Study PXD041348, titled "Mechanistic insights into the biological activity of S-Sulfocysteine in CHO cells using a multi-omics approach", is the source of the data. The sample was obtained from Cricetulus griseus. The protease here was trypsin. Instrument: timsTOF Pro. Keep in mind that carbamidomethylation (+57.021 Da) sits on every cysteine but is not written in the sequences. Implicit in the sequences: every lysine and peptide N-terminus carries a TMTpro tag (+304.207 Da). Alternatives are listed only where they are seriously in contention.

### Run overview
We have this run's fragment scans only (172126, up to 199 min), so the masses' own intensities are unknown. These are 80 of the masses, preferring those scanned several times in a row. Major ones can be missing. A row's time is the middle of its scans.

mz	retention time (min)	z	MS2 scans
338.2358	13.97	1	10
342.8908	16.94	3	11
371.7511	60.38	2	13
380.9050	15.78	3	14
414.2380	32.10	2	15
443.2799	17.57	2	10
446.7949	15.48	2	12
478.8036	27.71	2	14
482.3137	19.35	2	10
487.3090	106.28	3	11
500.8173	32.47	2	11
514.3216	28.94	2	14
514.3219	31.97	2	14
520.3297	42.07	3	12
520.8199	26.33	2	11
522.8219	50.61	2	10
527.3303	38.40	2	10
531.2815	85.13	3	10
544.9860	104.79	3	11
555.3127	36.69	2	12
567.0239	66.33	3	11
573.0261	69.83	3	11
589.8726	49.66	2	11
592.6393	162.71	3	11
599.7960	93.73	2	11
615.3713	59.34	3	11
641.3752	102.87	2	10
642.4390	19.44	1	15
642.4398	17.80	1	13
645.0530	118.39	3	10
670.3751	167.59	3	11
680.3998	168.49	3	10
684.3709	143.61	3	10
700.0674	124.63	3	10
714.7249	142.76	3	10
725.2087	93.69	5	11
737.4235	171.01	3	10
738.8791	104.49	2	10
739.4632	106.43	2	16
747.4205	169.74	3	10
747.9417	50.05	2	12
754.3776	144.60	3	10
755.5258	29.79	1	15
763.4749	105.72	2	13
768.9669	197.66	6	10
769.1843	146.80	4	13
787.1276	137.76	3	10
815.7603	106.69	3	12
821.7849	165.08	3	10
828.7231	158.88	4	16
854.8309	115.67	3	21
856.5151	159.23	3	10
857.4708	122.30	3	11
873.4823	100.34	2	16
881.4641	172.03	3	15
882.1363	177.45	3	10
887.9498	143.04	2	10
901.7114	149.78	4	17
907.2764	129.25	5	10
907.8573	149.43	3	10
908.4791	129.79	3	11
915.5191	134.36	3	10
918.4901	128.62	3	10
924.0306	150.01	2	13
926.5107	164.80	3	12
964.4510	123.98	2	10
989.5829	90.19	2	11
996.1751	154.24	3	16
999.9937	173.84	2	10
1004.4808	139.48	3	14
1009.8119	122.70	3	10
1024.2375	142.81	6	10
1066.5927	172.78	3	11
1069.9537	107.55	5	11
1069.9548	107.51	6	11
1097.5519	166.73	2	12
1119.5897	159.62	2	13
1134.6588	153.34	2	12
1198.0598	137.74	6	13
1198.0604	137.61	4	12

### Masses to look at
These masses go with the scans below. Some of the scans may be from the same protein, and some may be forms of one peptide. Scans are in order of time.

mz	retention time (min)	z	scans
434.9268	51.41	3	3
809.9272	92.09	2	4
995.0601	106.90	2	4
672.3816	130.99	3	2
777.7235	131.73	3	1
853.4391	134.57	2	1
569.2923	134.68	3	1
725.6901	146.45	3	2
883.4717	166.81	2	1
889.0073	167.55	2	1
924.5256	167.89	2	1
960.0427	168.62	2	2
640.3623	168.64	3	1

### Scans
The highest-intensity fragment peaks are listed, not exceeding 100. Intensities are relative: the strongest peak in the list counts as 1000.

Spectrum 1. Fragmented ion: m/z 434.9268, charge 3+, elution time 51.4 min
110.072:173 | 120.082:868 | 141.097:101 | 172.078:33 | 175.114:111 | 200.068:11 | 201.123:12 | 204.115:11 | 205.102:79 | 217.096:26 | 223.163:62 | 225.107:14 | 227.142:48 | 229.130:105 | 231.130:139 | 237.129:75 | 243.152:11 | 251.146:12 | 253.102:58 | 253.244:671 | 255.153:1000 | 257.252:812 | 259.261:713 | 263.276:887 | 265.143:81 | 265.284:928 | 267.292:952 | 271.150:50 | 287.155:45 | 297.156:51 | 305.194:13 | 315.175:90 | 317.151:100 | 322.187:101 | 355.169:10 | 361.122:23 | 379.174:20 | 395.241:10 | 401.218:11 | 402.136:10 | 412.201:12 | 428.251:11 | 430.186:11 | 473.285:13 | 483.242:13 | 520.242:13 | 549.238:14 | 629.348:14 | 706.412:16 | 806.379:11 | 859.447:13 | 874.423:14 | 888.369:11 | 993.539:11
Peptide call: FGGGQTK (about even, 60%)
Source protein: a variant or close relative of Methionine--tRNA ligase, cytoplasmic (Mars1, G3HW44), if the peptide is right
Peak labels:
imm F: 120.082

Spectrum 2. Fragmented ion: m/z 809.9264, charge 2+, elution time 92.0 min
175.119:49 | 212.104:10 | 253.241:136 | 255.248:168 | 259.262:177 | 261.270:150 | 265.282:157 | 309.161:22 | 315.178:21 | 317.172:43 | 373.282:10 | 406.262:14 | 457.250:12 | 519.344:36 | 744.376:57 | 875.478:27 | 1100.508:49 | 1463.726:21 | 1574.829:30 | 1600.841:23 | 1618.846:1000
Peptide call: TLPGSDWTPNAR (highly likely, 90%)
Source protein: Methionine--tRNA ligase, cytoplasmic (Mars1, G3HW44)
Peak labels:
y1 +R: 175.119
y4 +PNA: 457.250
y6 +WT: 744.376
y10: 1100.508
b1 +T: 406.262
b2 +L: 519.344
b6: 875.478
p: 1618.846

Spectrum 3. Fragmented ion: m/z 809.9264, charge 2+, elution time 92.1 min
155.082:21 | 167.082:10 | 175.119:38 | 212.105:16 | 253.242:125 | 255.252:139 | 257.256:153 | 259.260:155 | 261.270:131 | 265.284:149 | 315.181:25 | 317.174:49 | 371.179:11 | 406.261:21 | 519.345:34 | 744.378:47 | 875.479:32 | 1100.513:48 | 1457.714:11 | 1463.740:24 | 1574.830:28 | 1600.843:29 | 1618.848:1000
Same precursor as scan 2 and at about the same time. Recurring here: that scan's b1, b2, b6, y1, y6 and y10.
Peptide call: TLPGSDWTPNAR (highly likely, 90%)
Source protein: Methionine--tRNA ligase, cytoplasmic (Mars1, G3HW44)
Peak labels:
y1 +R: 175.119
y6: 744.378
y10: 1100.513
b1 +T: 406.261
b2 +L: 519.345
b6: 875.479
p: 1618.848

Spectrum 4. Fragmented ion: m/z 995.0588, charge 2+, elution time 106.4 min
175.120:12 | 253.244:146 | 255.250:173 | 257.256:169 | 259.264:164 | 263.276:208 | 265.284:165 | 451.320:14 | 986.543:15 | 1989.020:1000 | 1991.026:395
Peptide call: SALGAEDNYTLVK (about even, 60%)
Source protein: Methionine--tRNA ligase, cytoplasmic (Mars1, G3HW44), if the peptide is right
Peak labels:
y1 +K: 451.320
p-17^2: 986.543

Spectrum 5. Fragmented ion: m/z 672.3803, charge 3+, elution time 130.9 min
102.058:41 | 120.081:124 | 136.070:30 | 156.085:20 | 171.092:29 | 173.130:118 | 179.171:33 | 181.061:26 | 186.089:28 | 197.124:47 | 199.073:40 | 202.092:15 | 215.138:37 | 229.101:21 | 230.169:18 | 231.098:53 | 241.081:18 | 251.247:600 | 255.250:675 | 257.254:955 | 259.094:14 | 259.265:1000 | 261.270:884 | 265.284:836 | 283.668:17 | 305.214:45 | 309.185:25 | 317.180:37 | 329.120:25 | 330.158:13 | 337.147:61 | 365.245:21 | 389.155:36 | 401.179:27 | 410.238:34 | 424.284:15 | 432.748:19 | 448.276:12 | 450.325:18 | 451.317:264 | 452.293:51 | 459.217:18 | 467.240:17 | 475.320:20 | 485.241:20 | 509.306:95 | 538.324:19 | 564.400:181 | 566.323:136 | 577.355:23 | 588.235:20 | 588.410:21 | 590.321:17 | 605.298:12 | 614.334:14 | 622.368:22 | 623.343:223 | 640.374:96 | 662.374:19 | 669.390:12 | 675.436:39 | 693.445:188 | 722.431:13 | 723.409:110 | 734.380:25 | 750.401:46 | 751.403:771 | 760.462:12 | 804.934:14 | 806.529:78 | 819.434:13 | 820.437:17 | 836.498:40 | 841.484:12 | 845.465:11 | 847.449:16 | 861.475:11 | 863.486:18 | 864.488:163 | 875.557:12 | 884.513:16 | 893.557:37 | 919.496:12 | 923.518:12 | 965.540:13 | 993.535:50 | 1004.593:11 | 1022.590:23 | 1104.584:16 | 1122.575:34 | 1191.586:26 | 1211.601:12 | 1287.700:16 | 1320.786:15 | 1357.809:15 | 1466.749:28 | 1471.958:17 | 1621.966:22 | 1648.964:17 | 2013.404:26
Peptide call: FGGGQLEESLELK (almost certain, 99%)
Source protein: Methionine--tRNA ligase, cytoplasmic (Mars1, G3HW44)
Peak labels:
y1 +K: 451.317
y2 +L: 564.400
y3 +E: 693.445
y4 +L: 806.529
y5 +S: 893.557
y6 +E: 1022.590
b2 +FG: 509.306
b3 +G: 566.323
b4 +G: 623.343
b5 +Q: 751.403
b6 +L: 864.488
b7 +E: 993.535
b8 +E: 1122.575
y3-18: 675.436
y5-18: 875.557
y6-18: 1004.593
b5-17: 734.380
b6-17: 847.449
b9-18: 1191.586
a1: 424.284
a3: 538.324
a5: 723.409
a7: 965.540
imm F: 120.081
intact tag: 305.214

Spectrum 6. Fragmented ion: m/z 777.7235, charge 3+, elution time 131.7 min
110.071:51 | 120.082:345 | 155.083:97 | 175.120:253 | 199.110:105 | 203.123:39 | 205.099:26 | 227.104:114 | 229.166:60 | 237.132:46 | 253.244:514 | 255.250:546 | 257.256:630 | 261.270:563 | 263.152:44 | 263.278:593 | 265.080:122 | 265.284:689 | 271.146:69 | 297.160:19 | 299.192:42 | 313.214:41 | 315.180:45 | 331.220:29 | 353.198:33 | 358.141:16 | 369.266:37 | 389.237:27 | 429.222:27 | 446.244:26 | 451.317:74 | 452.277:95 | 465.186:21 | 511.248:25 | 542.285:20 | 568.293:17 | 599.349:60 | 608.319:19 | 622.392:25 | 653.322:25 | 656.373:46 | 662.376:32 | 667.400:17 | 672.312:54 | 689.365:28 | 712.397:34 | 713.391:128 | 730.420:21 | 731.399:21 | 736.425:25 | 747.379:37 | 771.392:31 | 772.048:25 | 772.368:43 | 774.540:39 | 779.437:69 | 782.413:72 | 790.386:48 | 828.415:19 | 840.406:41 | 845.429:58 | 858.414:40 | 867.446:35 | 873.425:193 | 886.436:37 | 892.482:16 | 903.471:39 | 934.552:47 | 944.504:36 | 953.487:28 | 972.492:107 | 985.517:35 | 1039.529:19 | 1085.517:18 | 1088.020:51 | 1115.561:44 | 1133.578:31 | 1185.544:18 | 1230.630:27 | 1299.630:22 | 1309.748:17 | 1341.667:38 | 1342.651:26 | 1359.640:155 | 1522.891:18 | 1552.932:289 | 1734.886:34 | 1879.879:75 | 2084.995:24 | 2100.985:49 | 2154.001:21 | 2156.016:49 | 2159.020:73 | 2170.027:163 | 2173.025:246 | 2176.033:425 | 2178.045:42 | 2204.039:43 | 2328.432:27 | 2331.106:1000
Peptide call: FFGGCVPEMVLTQDDRR (almost certain, 99%)
Source protein: Methionine--tRNA ligase, cytoplasmic (Mars1, G3HW44)
Peak labels:
y1 +R: 175.120
y2 +R: 331.220
y3 +D: 446.244
y6 +TQD: 790.386
y7 +L: 903.471
y9 +MV: 1133.578
y16: 1879.879
b1 +F: 452.277
b2 +F: 599.349
b3 +G: 656.373
b4 +G: 713.391
b5 +C: 873.425
b6 +V: 972.492
y3-17: 429.222
y5-17: 672.312
y6-18: 772.368
y7-17: 886.436
y8-17: 985.517
y9-18: 1115.561
y11-18: 1341.667
y11-17: 1342.651
a5: 845.429
a6: 944.504
p-17^3: 772.048
imm F: 120.082

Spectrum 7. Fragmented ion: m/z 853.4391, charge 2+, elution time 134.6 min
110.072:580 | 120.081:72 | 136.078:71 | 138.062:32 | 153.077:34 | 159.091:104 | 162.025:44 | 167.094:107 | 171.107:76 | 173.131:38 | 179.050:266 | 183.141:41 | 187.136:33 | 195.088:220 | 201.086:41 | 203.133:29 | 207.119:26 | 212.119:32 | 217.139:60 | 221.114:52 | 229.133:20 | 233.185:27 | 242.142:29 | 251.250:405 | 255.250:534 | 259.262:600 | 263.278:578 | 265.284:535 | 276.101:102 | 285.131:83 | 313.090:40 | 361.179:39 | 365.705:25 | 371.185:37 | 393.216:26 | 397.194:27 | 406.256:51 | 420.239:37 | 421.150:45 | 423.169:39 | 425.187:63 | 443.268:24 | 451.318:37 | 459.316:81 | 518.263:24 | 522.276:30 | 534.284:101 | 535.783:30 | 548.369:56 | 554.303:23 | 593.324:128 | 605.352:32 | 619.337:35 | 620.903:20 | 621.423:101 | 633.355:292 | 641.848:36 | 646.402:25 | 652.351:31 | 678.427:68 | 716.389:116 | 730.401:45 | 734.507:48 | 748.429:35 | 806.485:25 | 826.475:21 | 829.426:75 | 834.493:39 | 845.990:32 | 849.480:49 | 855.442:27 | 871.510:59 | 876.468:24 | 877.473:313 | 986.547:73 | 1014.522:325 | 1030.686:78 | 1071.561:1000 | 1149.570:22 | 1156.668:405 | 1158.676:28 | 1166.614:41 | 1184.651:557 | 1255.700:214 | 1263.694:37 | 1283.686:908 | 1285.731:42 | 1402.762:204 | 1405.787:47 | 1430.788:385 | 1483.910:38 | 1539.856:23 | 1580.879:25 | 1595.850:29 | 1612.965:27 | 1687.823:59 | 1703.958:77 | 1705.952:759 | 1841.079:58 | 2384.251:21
Peptide call: DNVPFHGIVFPC (almost certain, 99%)
Source protein: Methionine--tRNA ligase, cytoplasmic (Mars1, G3HW44)
Peak labels:
y1 +C: 179.050
y2 +P: 276.101
y3 +F: 423.169
b1 +D: 420.239
b2 +N: 534.284
b3 +V: 633.355
b4 +P: 730.401
b5 +F: 877.473
b6 +H: 1014.522
b7 +G: 1071.561
b8 +I: 1184.651
b9 +V: 1283.686
b10 +F: 1430.788
b8-18: 1166.614
a3: 605.352
a5: 849.480
imm H: 110.072
imm F: 120.081

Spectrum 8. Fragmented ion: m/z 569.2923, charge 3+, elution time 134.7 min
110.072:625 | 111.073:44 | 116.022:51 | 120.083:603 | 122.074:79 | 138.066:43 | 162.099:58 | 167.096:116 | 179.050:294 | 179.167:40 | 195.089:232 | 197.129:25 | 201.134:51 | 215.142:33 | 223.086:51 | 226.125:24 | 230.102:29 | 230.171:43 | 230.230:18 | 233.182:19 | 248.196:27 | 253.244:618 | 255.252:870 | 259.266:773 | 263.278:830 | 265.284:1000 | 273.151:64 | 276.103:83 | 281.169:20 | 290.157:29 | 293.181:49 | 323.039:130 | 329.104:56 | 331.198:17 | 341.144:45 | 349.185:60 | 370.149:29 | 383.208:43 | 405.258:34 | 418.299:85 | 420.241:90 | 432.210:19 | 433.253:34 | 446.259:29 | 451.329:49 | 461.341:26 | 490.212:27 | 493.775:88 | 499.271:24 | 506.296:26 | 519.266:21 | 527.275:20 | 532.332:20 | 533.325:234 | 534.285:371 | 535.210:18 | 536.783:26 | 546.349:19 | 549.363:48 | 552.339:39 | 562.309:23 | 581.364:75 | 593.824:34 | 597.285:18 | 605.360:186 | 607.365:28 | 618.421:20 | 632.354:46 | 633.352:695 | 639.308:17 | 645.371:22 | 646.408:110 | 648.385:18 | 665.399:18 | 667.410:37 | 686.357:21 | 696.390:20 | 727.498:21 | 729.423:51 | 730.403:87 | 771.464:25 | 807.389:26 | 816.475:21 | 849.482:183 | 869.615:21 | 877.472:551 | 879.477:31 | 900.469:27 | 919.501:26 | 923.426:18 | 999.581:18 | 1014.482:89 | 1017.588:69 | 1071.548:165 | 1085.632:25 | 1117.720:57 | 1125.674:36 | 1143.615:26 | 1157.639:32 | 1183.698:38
The same neutral mass as scan 7, at another charge and at about the same time. Recurring here: scan 7's b1, b2, b3, b4, b5, b7, y1 and y2.
Peptide call: DNVPFHGIVFPC (almost certain, 98%)
Source protein: Methionine--tRNA ligase, cytoplasmic (Mars1, G3HW44)
Peak labels:
y1 +C: 179.050
y2 +P: 276.103
b1 +D: 420.241
b2 +N: 534.285
b3 +V: 633.352
b4 +P: 730.403
b5 +F: 877.472
b7 +HG: 1071.548
b7-18^2: 527.275
a2: 506.296
a3: 605.360
a5: 849.482
imm H: 110.072
imm F: 120.083

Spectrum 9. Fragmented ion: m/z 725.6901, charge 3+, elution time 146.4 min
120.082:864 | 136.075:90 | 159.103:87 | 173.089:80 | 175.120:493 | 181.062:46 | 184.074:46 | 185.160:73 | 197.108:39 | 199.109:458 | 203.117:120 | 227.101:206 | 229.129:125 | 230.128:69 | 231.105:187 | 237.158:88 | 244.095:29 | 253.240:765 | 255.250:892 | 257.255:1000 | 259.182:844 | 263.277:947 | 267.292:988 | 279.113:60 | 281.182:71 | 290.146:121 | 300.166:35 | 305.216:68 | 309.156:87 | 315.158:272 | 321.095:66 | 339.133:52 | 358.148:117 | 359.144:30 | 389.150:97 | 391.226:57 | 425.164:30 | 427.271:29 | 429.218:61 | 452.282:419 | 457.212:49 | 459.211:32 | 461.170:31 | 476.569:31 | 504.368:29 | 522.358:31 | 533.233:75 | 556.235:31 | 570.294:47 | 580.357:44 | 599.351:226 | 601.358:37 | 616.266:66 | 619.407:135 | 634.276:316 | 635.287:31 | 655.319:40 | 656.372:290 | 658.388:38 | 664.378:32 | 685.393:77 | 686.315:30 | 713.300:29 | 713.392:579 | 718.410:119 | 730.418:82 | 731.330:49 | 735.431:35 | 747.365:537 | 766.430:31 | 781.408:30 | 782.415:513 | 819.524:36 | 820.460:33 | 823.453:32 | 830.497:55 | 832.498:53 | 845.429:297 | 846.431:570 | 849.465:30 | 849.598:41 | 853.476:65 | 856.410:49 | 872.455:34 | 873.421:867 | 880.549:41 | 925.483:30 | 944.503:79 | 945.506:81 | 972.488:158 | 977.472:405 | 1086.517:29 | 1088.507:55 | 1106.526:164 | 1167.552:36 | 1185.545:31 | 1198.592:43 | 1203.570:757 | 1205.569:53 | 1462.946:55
Against scan 6, this peptide measures about 156.10 Da lighter. Shared peaks include that scan's b1, b2, b3, b4, b5, b6 and y1. Shifted by that mass: that scan's y3 to 290.146 (y2 here), y6 to 634.276 (y5 here), y7 to 747.365 (y6 here), y9 to 977.472 (y8 here).
Peptide call: FFGGCVPEMVLTQDDR (almost certain, 99%)
Source protein: Methionine--tRNA ligase, cytoplasmic (Mars1, G3HW44)
Peak labels:
y1 +R: 175.120
y2 +D: 290.146
y4 +QD: 533.233
y5 +T: 634.276
y6 +L: 747.365
y7 +V: 846.431
y8 +M: 977.472
y9 +E: 1106.526
y10 +P: 1203.570
b1 +F: 452.282
b2 +F: 599.351
b3 +G: 656.372
b4 +G: 713.392
b5 +C: 873.421
b6 +V: 972.488
b8 +PE: 1198.592
y5-18: 616.266
y9-18: 1088.507
y10-18: 1185.545
a5: 845.429
a6: 944.503
int VPEM: 457.212
int PEMVL: 570.294
imm F: 120.082
intact tag: 305.216
a6 iso1: 945.506

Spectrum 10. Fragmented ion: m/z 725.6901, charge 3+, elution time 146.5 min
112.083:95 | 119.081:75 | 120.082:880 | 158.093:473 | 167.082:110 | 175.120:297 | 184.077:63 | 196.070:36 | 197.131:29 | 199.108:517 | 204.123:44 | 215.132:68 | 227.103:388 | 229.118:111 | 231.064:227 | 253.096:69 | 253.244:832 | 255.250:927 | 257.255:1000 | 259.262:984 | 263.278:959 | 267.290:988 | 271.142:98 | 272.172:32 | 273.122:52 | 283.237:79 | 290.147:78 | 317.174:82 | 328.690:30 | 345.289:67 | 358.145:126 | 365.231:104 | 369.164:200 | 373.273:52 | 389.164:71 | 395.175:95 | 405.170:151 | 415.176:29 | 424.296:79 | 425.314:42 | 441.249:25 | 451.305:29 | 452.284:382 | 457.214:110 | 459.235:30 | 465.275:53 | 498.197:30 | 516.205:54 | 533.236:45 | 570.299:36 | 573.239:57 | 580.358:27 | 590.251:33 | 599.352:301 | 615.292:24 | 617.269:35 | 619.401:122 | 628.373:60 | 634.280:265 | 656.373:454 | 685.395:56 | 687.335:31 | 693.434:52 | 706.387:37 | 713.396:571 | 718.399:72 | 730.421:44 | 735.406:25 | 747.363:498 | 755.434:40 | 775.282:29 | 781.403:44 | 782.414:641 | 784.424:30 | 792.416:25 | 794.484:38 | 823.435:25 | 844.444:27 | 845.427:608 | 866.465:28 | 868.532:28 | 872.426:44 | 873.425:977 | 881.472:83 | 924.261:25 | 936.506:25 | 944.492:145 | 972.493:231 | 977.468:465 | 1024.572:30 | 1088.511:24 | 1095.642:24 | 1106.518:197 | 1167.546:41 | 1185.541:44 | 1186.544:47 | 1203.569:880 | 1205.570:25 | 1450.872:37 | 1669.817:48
Same precursor as scan 9 and at about the same time. Shared peaks include scan 9's y1, y2, y4, y5, y6, y8, y9 and y10.
Peptide call: FFGGCVPEMVLTQDDR (almost certain, 99%)
Source protein: Methionine--tRNA ligase, cytoplasmic (Mars1, G3HW44)
Peak labels:
y1 +R: 175.120
y2 +D: 290.147
y3 +D: 405.170
y4 +Q: 533.236
y5 +T: 634.280
y6 +L: 747.363
y8 +MV: 977.468
y9 +E: 1106.518
y10 +P: 1203.569
b1 +F: 452.284
b2 +F: 599.352
b3 +G: 656.373
b4 +G: 713.396
b5 +C: 873.425
b6 +V: 972.493
y1-17: 158.093
y2-17: 273.122
y4-17: 516.205
y9-18: 1088.511
y10-17: 1186.544
a3: 628.373
a5: 845.427
int PEM: 358.145
int VPEM: 457.214
int PEMVL: 570.299
imm F: 120.082

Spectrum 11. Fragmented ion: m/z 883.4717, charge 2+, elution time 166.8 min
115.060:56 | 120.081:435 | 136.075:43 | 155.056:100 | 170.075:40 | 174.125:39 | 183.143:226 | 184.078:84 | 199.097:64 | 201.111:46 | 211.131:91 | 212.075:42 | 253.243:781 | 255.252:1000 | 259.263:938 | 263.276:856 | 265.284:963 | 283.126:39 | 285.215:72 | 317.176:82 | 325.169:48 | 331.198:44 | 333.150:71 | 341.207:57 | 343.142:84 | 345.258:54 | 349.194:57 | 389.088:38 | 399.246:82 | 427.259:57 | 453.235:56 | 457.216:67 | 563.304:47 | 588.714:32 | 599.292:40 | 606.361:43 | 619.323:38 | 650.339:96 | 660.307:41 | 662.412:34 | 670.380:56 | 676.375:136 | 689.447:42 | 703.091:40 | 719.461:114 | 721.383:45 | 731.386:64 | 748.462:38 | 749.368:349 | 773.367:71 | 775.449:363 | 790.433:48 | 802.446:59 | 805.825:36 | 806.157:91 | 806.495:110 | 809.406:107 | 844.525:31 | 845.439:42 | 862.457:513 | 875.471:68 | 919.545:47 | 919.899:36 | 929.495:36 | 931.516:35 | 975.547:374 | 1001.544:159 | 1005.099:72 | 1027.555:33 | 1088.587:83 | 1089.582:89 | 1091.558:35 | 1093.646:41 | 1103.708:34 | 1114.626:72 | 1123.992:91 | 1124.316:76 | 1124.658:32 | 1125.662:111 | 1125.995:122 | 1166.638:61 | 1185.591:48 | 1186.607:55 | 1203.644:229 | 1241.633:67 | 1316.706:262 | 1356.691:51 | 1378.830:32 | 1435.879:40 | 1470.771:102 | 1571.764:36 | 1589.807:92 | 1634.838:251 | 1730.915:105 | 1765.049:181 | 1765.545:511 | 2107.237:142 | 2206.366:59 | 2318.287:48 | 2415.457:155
Peptide call: NNSELLNNLGNFI (almost certain, 99%)
Source protein: Methionine--tRNA ligase, cytoplasmic (Mars1, G3HW44)
Peak labels:
b4: 749.368
b5 +L: 862.457
b6 +L: 975.547
b7 +N: 1089.582
b9 +NL: 1316.706
b12 +GNF: 1634.838
b5-17: 845.439
b8-17: 1186.607
b10-17: 1356.691
imm F: 120.081

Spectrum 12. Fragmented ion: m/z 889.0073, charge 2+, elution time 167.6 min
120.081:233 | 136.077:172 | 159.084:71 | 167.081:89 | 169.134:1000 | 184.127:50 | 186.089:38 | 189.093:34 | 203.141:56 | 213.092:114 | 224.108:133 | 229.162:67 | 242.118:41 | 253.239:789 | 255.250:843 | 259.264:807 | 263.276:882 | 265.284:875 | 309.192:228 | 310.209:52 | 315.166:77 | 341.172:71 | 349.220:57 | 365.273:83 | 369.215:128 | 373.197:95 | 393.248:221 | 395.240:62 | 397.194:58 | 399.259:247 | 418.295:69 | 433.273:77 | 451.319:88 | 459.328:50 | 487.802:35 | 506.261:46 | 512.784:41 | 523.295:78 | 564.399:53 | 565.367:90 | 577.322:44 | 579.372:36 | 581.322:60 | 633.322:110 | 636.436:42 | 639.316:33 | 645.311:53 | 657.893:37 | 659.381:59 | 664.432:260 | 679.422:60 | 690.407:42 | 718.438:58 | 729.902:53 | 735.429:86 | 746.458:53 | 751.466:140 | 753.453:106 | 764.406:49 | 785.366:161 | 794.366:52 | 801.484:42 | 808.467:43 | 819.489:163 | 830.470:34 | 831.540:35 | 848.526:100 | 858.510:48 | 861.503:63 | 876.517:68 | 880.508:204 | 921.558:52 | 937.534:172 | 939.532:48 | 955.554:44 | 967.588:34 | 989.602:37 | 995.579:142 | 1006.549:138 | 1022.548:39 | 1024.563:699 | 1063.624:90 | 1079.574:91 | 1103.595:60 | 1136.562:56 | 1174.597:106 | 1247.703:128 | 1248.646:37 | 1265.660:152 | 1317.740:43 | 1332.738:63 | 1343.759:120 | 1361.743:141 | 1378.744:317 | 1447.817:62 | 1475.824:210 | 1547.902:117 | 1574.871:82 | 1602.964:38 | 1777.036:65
Peptide call: LFVSEGSPGSLPVLA (almost certain, 99%)
Source protein: Methionine--tRNA ligase, cytoplasmic (Mars1, G3HW44)
Peak labels:
y2 +LA: 203.141
y4 +PV: 399.259
y8: 753.453
b1 +L: 418.295
b2 +F: 565.367
b3 +V: 664.432
b4 +S: 751.466
b5 +E: 880.508
b6 +G: 937.534
b7 +S: 1024.563
b10 +PGS: 1265.660
b11 +L: 1378.744
b12 +P: 1475.824
b13 +V: 1574.871
y8-18: 735.429
b7-18: 1006.549
b8-18: 1103.595
a3: 636.436
a12: 1447.817
imm F: 120.081

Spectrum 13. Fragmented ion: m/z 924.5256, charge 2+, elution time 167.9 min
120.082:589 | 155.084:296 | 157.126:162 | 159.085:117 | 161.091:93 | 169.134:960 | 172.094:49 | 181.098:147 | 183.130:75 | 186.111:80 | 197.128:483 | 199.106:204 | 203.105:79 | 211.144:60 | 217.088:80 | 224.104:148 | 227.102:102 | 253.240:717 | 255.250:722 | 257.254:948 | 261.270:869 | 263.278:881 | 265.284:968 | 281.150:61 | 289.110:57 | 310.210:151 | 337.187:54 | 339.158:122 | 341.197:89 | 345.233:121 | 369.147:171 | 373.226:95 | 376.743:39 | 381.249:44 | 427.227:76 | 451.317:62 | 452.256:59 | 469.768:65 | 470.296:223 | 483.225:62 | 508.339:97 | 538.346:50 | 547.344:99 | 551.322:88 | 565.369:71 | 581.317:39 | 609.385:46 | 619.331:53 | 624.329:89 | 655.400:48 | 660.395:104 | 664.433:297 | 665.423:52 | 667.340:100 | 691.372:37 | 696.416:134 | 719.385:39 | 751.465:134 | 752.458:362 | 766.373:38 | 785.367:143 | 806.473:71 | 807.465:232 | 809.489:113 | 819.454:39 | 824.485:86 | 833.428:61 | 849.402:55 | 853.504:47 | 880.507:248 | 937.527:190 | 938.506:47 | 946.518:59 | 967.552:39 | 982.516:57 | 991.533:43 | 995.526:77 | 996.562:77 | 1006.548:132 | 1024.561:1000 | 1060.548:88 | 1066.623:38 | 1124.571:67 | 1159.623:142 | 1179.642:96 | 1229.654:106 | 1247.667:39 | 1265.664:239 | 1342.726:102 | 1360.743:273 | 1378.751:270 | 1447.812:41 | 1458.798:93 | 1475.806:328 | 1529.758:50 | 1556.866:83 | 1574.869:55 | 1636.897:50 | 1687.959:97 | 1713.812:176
Against scan 12, the neutral mass is about 71.04 Da heavier. The peaks in common include that scan's b4, b5, b6, b7, b10, b11, b12 and b13. Shifted by that mass: scan 12's y4 to 470.296 (y5 here), y8 to 824.485 (y9 here).
Peptide call: LFVSEGSPGSLPVLAA (almost certain, 99%)
Source protein: Methionine--tRNA ligase, cytoplasmic (Mars1, G3HW44)
Peak labels:
y2 +AA: 161.091
y5 +PVL: 470.296
y9: 824.485
b2 +LF: 565.369
b3 +V: 664.433
b4 +S: 751.465
b5 +E: 880.507
b6 +G: 937.527
b7 +S: 1024.561
b10 +PGS: 1265.664
b11 +L: 1378.751
b12 +P: 1475.806
b13 +V: 1574.869
b14 +L: 1687.959
y9-18: 806.473
b7-18: 1006.548
b11-18: 1360.743
b13-18: 1556.866
a7: 996.562
a12: 1447.812
int LPV: 310.210
int PVLA: 381.249
imm F: 120.082

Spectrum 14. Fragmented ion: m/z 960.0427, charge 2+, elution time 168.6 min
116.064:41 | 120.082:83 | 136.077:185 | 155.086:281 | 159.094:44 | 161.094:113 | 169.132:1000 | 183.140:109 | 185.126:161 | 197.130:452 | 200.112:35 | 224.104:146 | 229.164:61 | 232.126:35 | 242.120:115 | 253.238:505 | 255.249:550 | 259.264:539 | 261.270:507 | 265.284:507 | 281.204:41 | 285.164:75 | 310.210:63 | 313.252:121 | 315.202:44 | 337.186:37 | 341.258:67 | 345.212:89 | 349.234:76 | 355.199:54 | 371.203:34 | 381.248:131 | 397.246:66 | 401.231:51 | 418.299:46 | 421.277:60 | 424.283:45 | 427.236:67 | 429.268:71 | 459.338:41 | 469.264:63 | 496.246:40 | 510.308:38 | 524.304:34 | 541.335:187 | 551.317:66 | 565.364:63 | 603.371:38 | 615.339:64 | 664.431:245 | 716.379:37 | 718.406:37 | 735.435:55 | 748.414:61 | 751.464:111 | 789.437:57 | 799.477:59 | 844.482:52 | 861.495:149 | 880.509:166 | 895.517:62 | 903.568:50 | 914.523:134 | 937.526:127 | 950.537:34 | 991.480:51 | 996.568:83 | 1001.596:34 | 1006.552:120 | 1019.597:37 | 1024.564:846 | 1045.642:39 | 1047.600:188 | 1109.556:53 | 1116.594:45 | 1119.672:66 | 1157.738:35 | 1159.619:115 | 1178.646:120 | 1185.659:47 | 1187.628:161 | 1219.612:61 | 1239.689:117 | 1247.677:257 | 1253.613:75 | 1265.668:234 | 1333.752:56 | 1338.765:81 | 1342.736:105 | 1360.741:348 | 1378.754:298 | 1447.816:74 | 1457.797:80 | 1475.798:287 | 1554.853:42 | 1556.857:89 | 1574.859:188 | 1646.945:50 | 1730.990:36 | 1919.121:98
Against scan 13, the neutral mass is about 71.03 Da heavier. Shared peaks include that scan's b5, b6, b7, b10, b11, b12, b13 and y2. Moved by the same mass: scan 13's y5 to 541.335 (y6 here), y9 to 895.517 (y10 here).
Peptide call: LFVSEGSPGSLPVLAAA (almost certain, 99%)
Source protein: Methionine--tRNA ligase, cytoplasmic (Mars1, G3HW44)
Peak labels:
y2 +AA: 161.094
y3 +A: 232.126
y4 +L: 345.212
y6 +PV: 541.335
y10: 895.517
b1 +L: 418.299
b2 +F: 565.364
b3 +V: 664.431
b4 +S: 751.464
b5 +E: 880.509
b6 +G: 937.526
b7 +S: 1024.564
b9 +PG: 1178.646
b10 +S: 1265.668
b11 +L: 1378.754
b12 +P: 1475.798
b13 +V: 1574.859
b7-18: 1006.552
b10-18: 1247.677
b11-18: 1360.741
b12-18: 1457.797
b13-18: 1556.857
a7: 996.568
a12: 1447.816
int LPV: 310.210
int PGSL: 355.199
int PVLA: 381.248
int SLPV: 397.246
int PGSLPV: 551.317
imm F: 120.082

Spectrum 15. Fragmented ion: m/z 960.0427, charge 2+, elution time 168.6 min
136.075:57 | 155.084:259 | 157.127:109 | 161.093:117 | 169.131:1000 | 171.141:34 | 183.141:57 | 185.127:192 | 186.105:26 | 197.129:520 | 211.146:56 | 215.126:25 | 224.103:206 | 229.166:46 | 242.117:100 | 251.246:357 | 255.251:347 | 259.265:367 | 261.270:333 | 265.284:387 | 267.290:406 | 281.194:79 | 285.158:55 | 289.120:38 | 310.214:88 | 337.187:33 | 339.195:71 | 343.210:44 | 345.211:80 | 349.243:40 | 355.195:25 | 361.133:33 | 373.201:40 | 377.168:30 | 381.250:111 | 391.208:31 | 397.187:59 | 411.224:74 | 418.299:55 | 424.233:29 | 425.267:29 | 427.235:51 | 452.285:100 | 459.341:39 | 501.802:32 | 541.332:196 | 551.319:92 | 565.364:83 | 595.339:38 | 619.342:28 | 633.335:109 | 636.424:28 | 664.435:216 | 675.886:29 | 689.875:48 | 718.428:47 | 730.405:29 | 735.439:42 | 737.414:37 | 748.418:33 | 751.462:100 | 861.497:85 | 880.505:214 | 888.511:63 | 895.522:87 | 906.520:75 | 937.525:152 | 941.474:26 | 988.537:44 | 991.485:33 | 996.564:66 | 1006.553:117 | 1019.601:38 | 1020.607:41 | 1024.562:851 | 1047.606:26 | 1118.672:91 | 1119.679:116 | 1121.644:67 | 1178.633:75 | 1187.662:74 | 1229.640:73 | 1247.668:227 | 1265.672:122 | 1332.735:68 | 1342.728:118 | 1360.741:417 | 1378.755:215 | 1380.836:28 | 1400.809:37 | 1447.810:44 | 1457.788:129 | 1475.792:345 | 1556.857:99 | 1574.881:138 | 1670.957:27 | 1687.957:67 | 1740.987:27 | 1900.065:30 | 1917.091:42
The same precursor as scan 14 and at about the same time. Shared peaks include scan 14's b10, b11, b12, b13, y2, y4, y6 and y10.
Peptide call: LFVSEGSPGSLPVLAAA (almost certain, 99%)
Source protein: Methionine--tRNA ligase, cytoplasmic (Mars1, G3HW44)
Peak labels:
y2 +AA: 161.093
y4 +LA: 345.211
y6 +PV: 541.332
y10: 895.522
b1 +L: 418.299
b2 +F: 565.364
b3 +V: 664.435
b4 +S: 751.462
b5 +E: 880.505
b6 +G: 937.525
b7 +S: 1024.562
b9 +PG: 1178.633
b10 +S: 1265.672
b11 +L: 1378.755
b12 +P: 1475.792
b13 +V: 1574.881
b14 +L: 1687.957
b7-18: 1006.553
b10-18: 1247.668
b11-18: 1360.741
b12-18: 1457.788
b13-18: 1556.857
b15-18: 1740.987
a7: 996.564
a12: 1447.810
int LPV: 310.214
int PGSL: 355.195
int SEGS: 361.133
int PVLA: 381.250
int PVLAA: 452.285
int PGSLPV: 551.319

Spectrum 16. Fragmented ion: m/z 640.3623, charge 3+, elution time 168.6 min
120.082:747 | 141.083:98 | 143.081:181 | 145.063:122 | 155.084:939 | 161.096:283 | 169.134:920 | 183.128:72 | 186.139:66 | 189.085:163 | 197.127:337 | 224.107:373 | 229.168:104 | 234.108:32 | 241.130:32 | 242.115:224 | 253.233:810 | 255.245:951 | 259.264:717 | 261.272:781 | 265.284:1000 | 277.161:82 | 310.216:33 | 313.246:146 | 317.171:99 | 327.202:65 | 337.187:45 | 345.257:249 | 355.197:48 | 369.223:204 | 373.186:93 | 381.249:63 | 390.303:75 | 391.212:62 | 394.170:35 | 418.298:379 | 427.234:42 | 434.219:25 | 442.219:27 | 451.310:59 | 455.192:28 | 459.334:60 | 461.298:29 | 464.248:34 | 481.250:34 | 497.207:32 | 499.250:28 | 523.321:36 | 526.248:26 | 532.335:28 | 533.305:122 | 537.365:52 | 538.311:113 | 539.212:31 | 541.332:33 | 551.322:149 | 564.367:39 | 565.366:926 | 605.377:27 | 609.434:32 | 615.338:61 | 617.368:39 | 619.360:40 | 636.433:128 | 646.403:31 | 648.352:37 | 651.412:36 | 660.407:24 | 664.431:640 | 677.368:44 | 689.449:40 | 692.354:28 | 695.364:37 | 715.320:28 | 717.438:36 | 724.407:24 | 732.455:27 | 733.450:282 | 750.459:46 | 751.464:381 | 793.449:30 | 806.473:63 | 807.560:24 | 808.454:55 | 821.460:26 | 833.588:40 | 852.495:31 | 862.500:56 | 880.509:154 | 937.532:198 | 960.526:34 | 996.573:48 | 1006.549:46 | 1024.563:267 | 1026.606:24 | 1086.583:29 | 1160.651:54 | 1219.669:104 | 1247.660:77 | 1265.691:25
The same neutral mass as scan 14, in a different charge state and at about the same time. Shared peaks include that scan's b1, b2, b3, b4, b5, b6, b7 and y6.
Peptide call: LFVSEGSPGSLPVLAAA (almost certain, 99%)
Source protein: Methionine--tRNA ligase, cytoplasmic (Mars1, G3HW44)
Peak labels:
y6: 541.332
b1 +L: 418.298
b2 +F: 565.366
b3 +V: 664.431
b4 +S: 751.464
b5 +E: 880.509
b6 +G: 937.532
b7 +S: 1024.563
y2-18: 143.081
y4-18: 327.202
b4-18: 733.450
b5-18: 862.500
b7-18: 1006.549
b10-18: 1247.660
a1: 390.303
a2: 537.365
a3: 636.433
a7: 996.573
int GSP: 242.115
int PGSL: 355.197
int PVLA: 381.249
int PGSLPV: 551.322
imm F: 120.082

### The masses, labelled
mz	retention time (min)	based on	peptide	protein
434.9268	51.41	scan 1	FGGGQTK (uncertain)	a variant or close relative of Mars1, if the peptide is right
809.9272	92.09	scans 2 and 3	TLPGSDWTPNAR	Mars1
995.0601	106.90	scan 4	SALGAEDNYTLVK (uncertain)	Mars1, if the peptide is right
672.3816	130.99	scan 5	FGGGQLEESLELK	Mars1
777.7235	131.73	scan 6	FFGGCVPEMVLTQDDRR	Mars1
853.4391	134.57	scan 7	DNVPFHGIVFPC	Mars1
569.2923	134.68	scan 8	DNVPFHGIVFPC	Mars1
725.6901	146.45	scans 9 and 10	FFGGCVPEMVLTQDDR	Mars1
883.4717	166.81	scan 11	NNSELLNNLGNFI	Mars1
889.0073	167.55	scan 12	LFVSEGSPGSLPVLA	Mars1
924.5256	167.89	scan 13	LFVSEGSPGSLPVLAA	Mars1
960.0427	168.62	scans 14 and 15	LFVSEGSPGSLPVLAAA	Mars1
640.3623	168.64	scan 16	LFVSEGSPGSLPVLAAA	Mars1

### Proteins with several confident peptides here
- Scans 2, 3, 5, 6, 7, 8, 9, 10, 11, 12, 13, 14, 15 and 16: 9 peptides of Methionine--tRNA ligase, cytoplasmic (Mars1, G3HW44). These scans cover residues 3-19, 468-479, 555-566, 642-654, 664-680 and 817-829 of its 908 residues. Scans 1 and 4 may belong here too.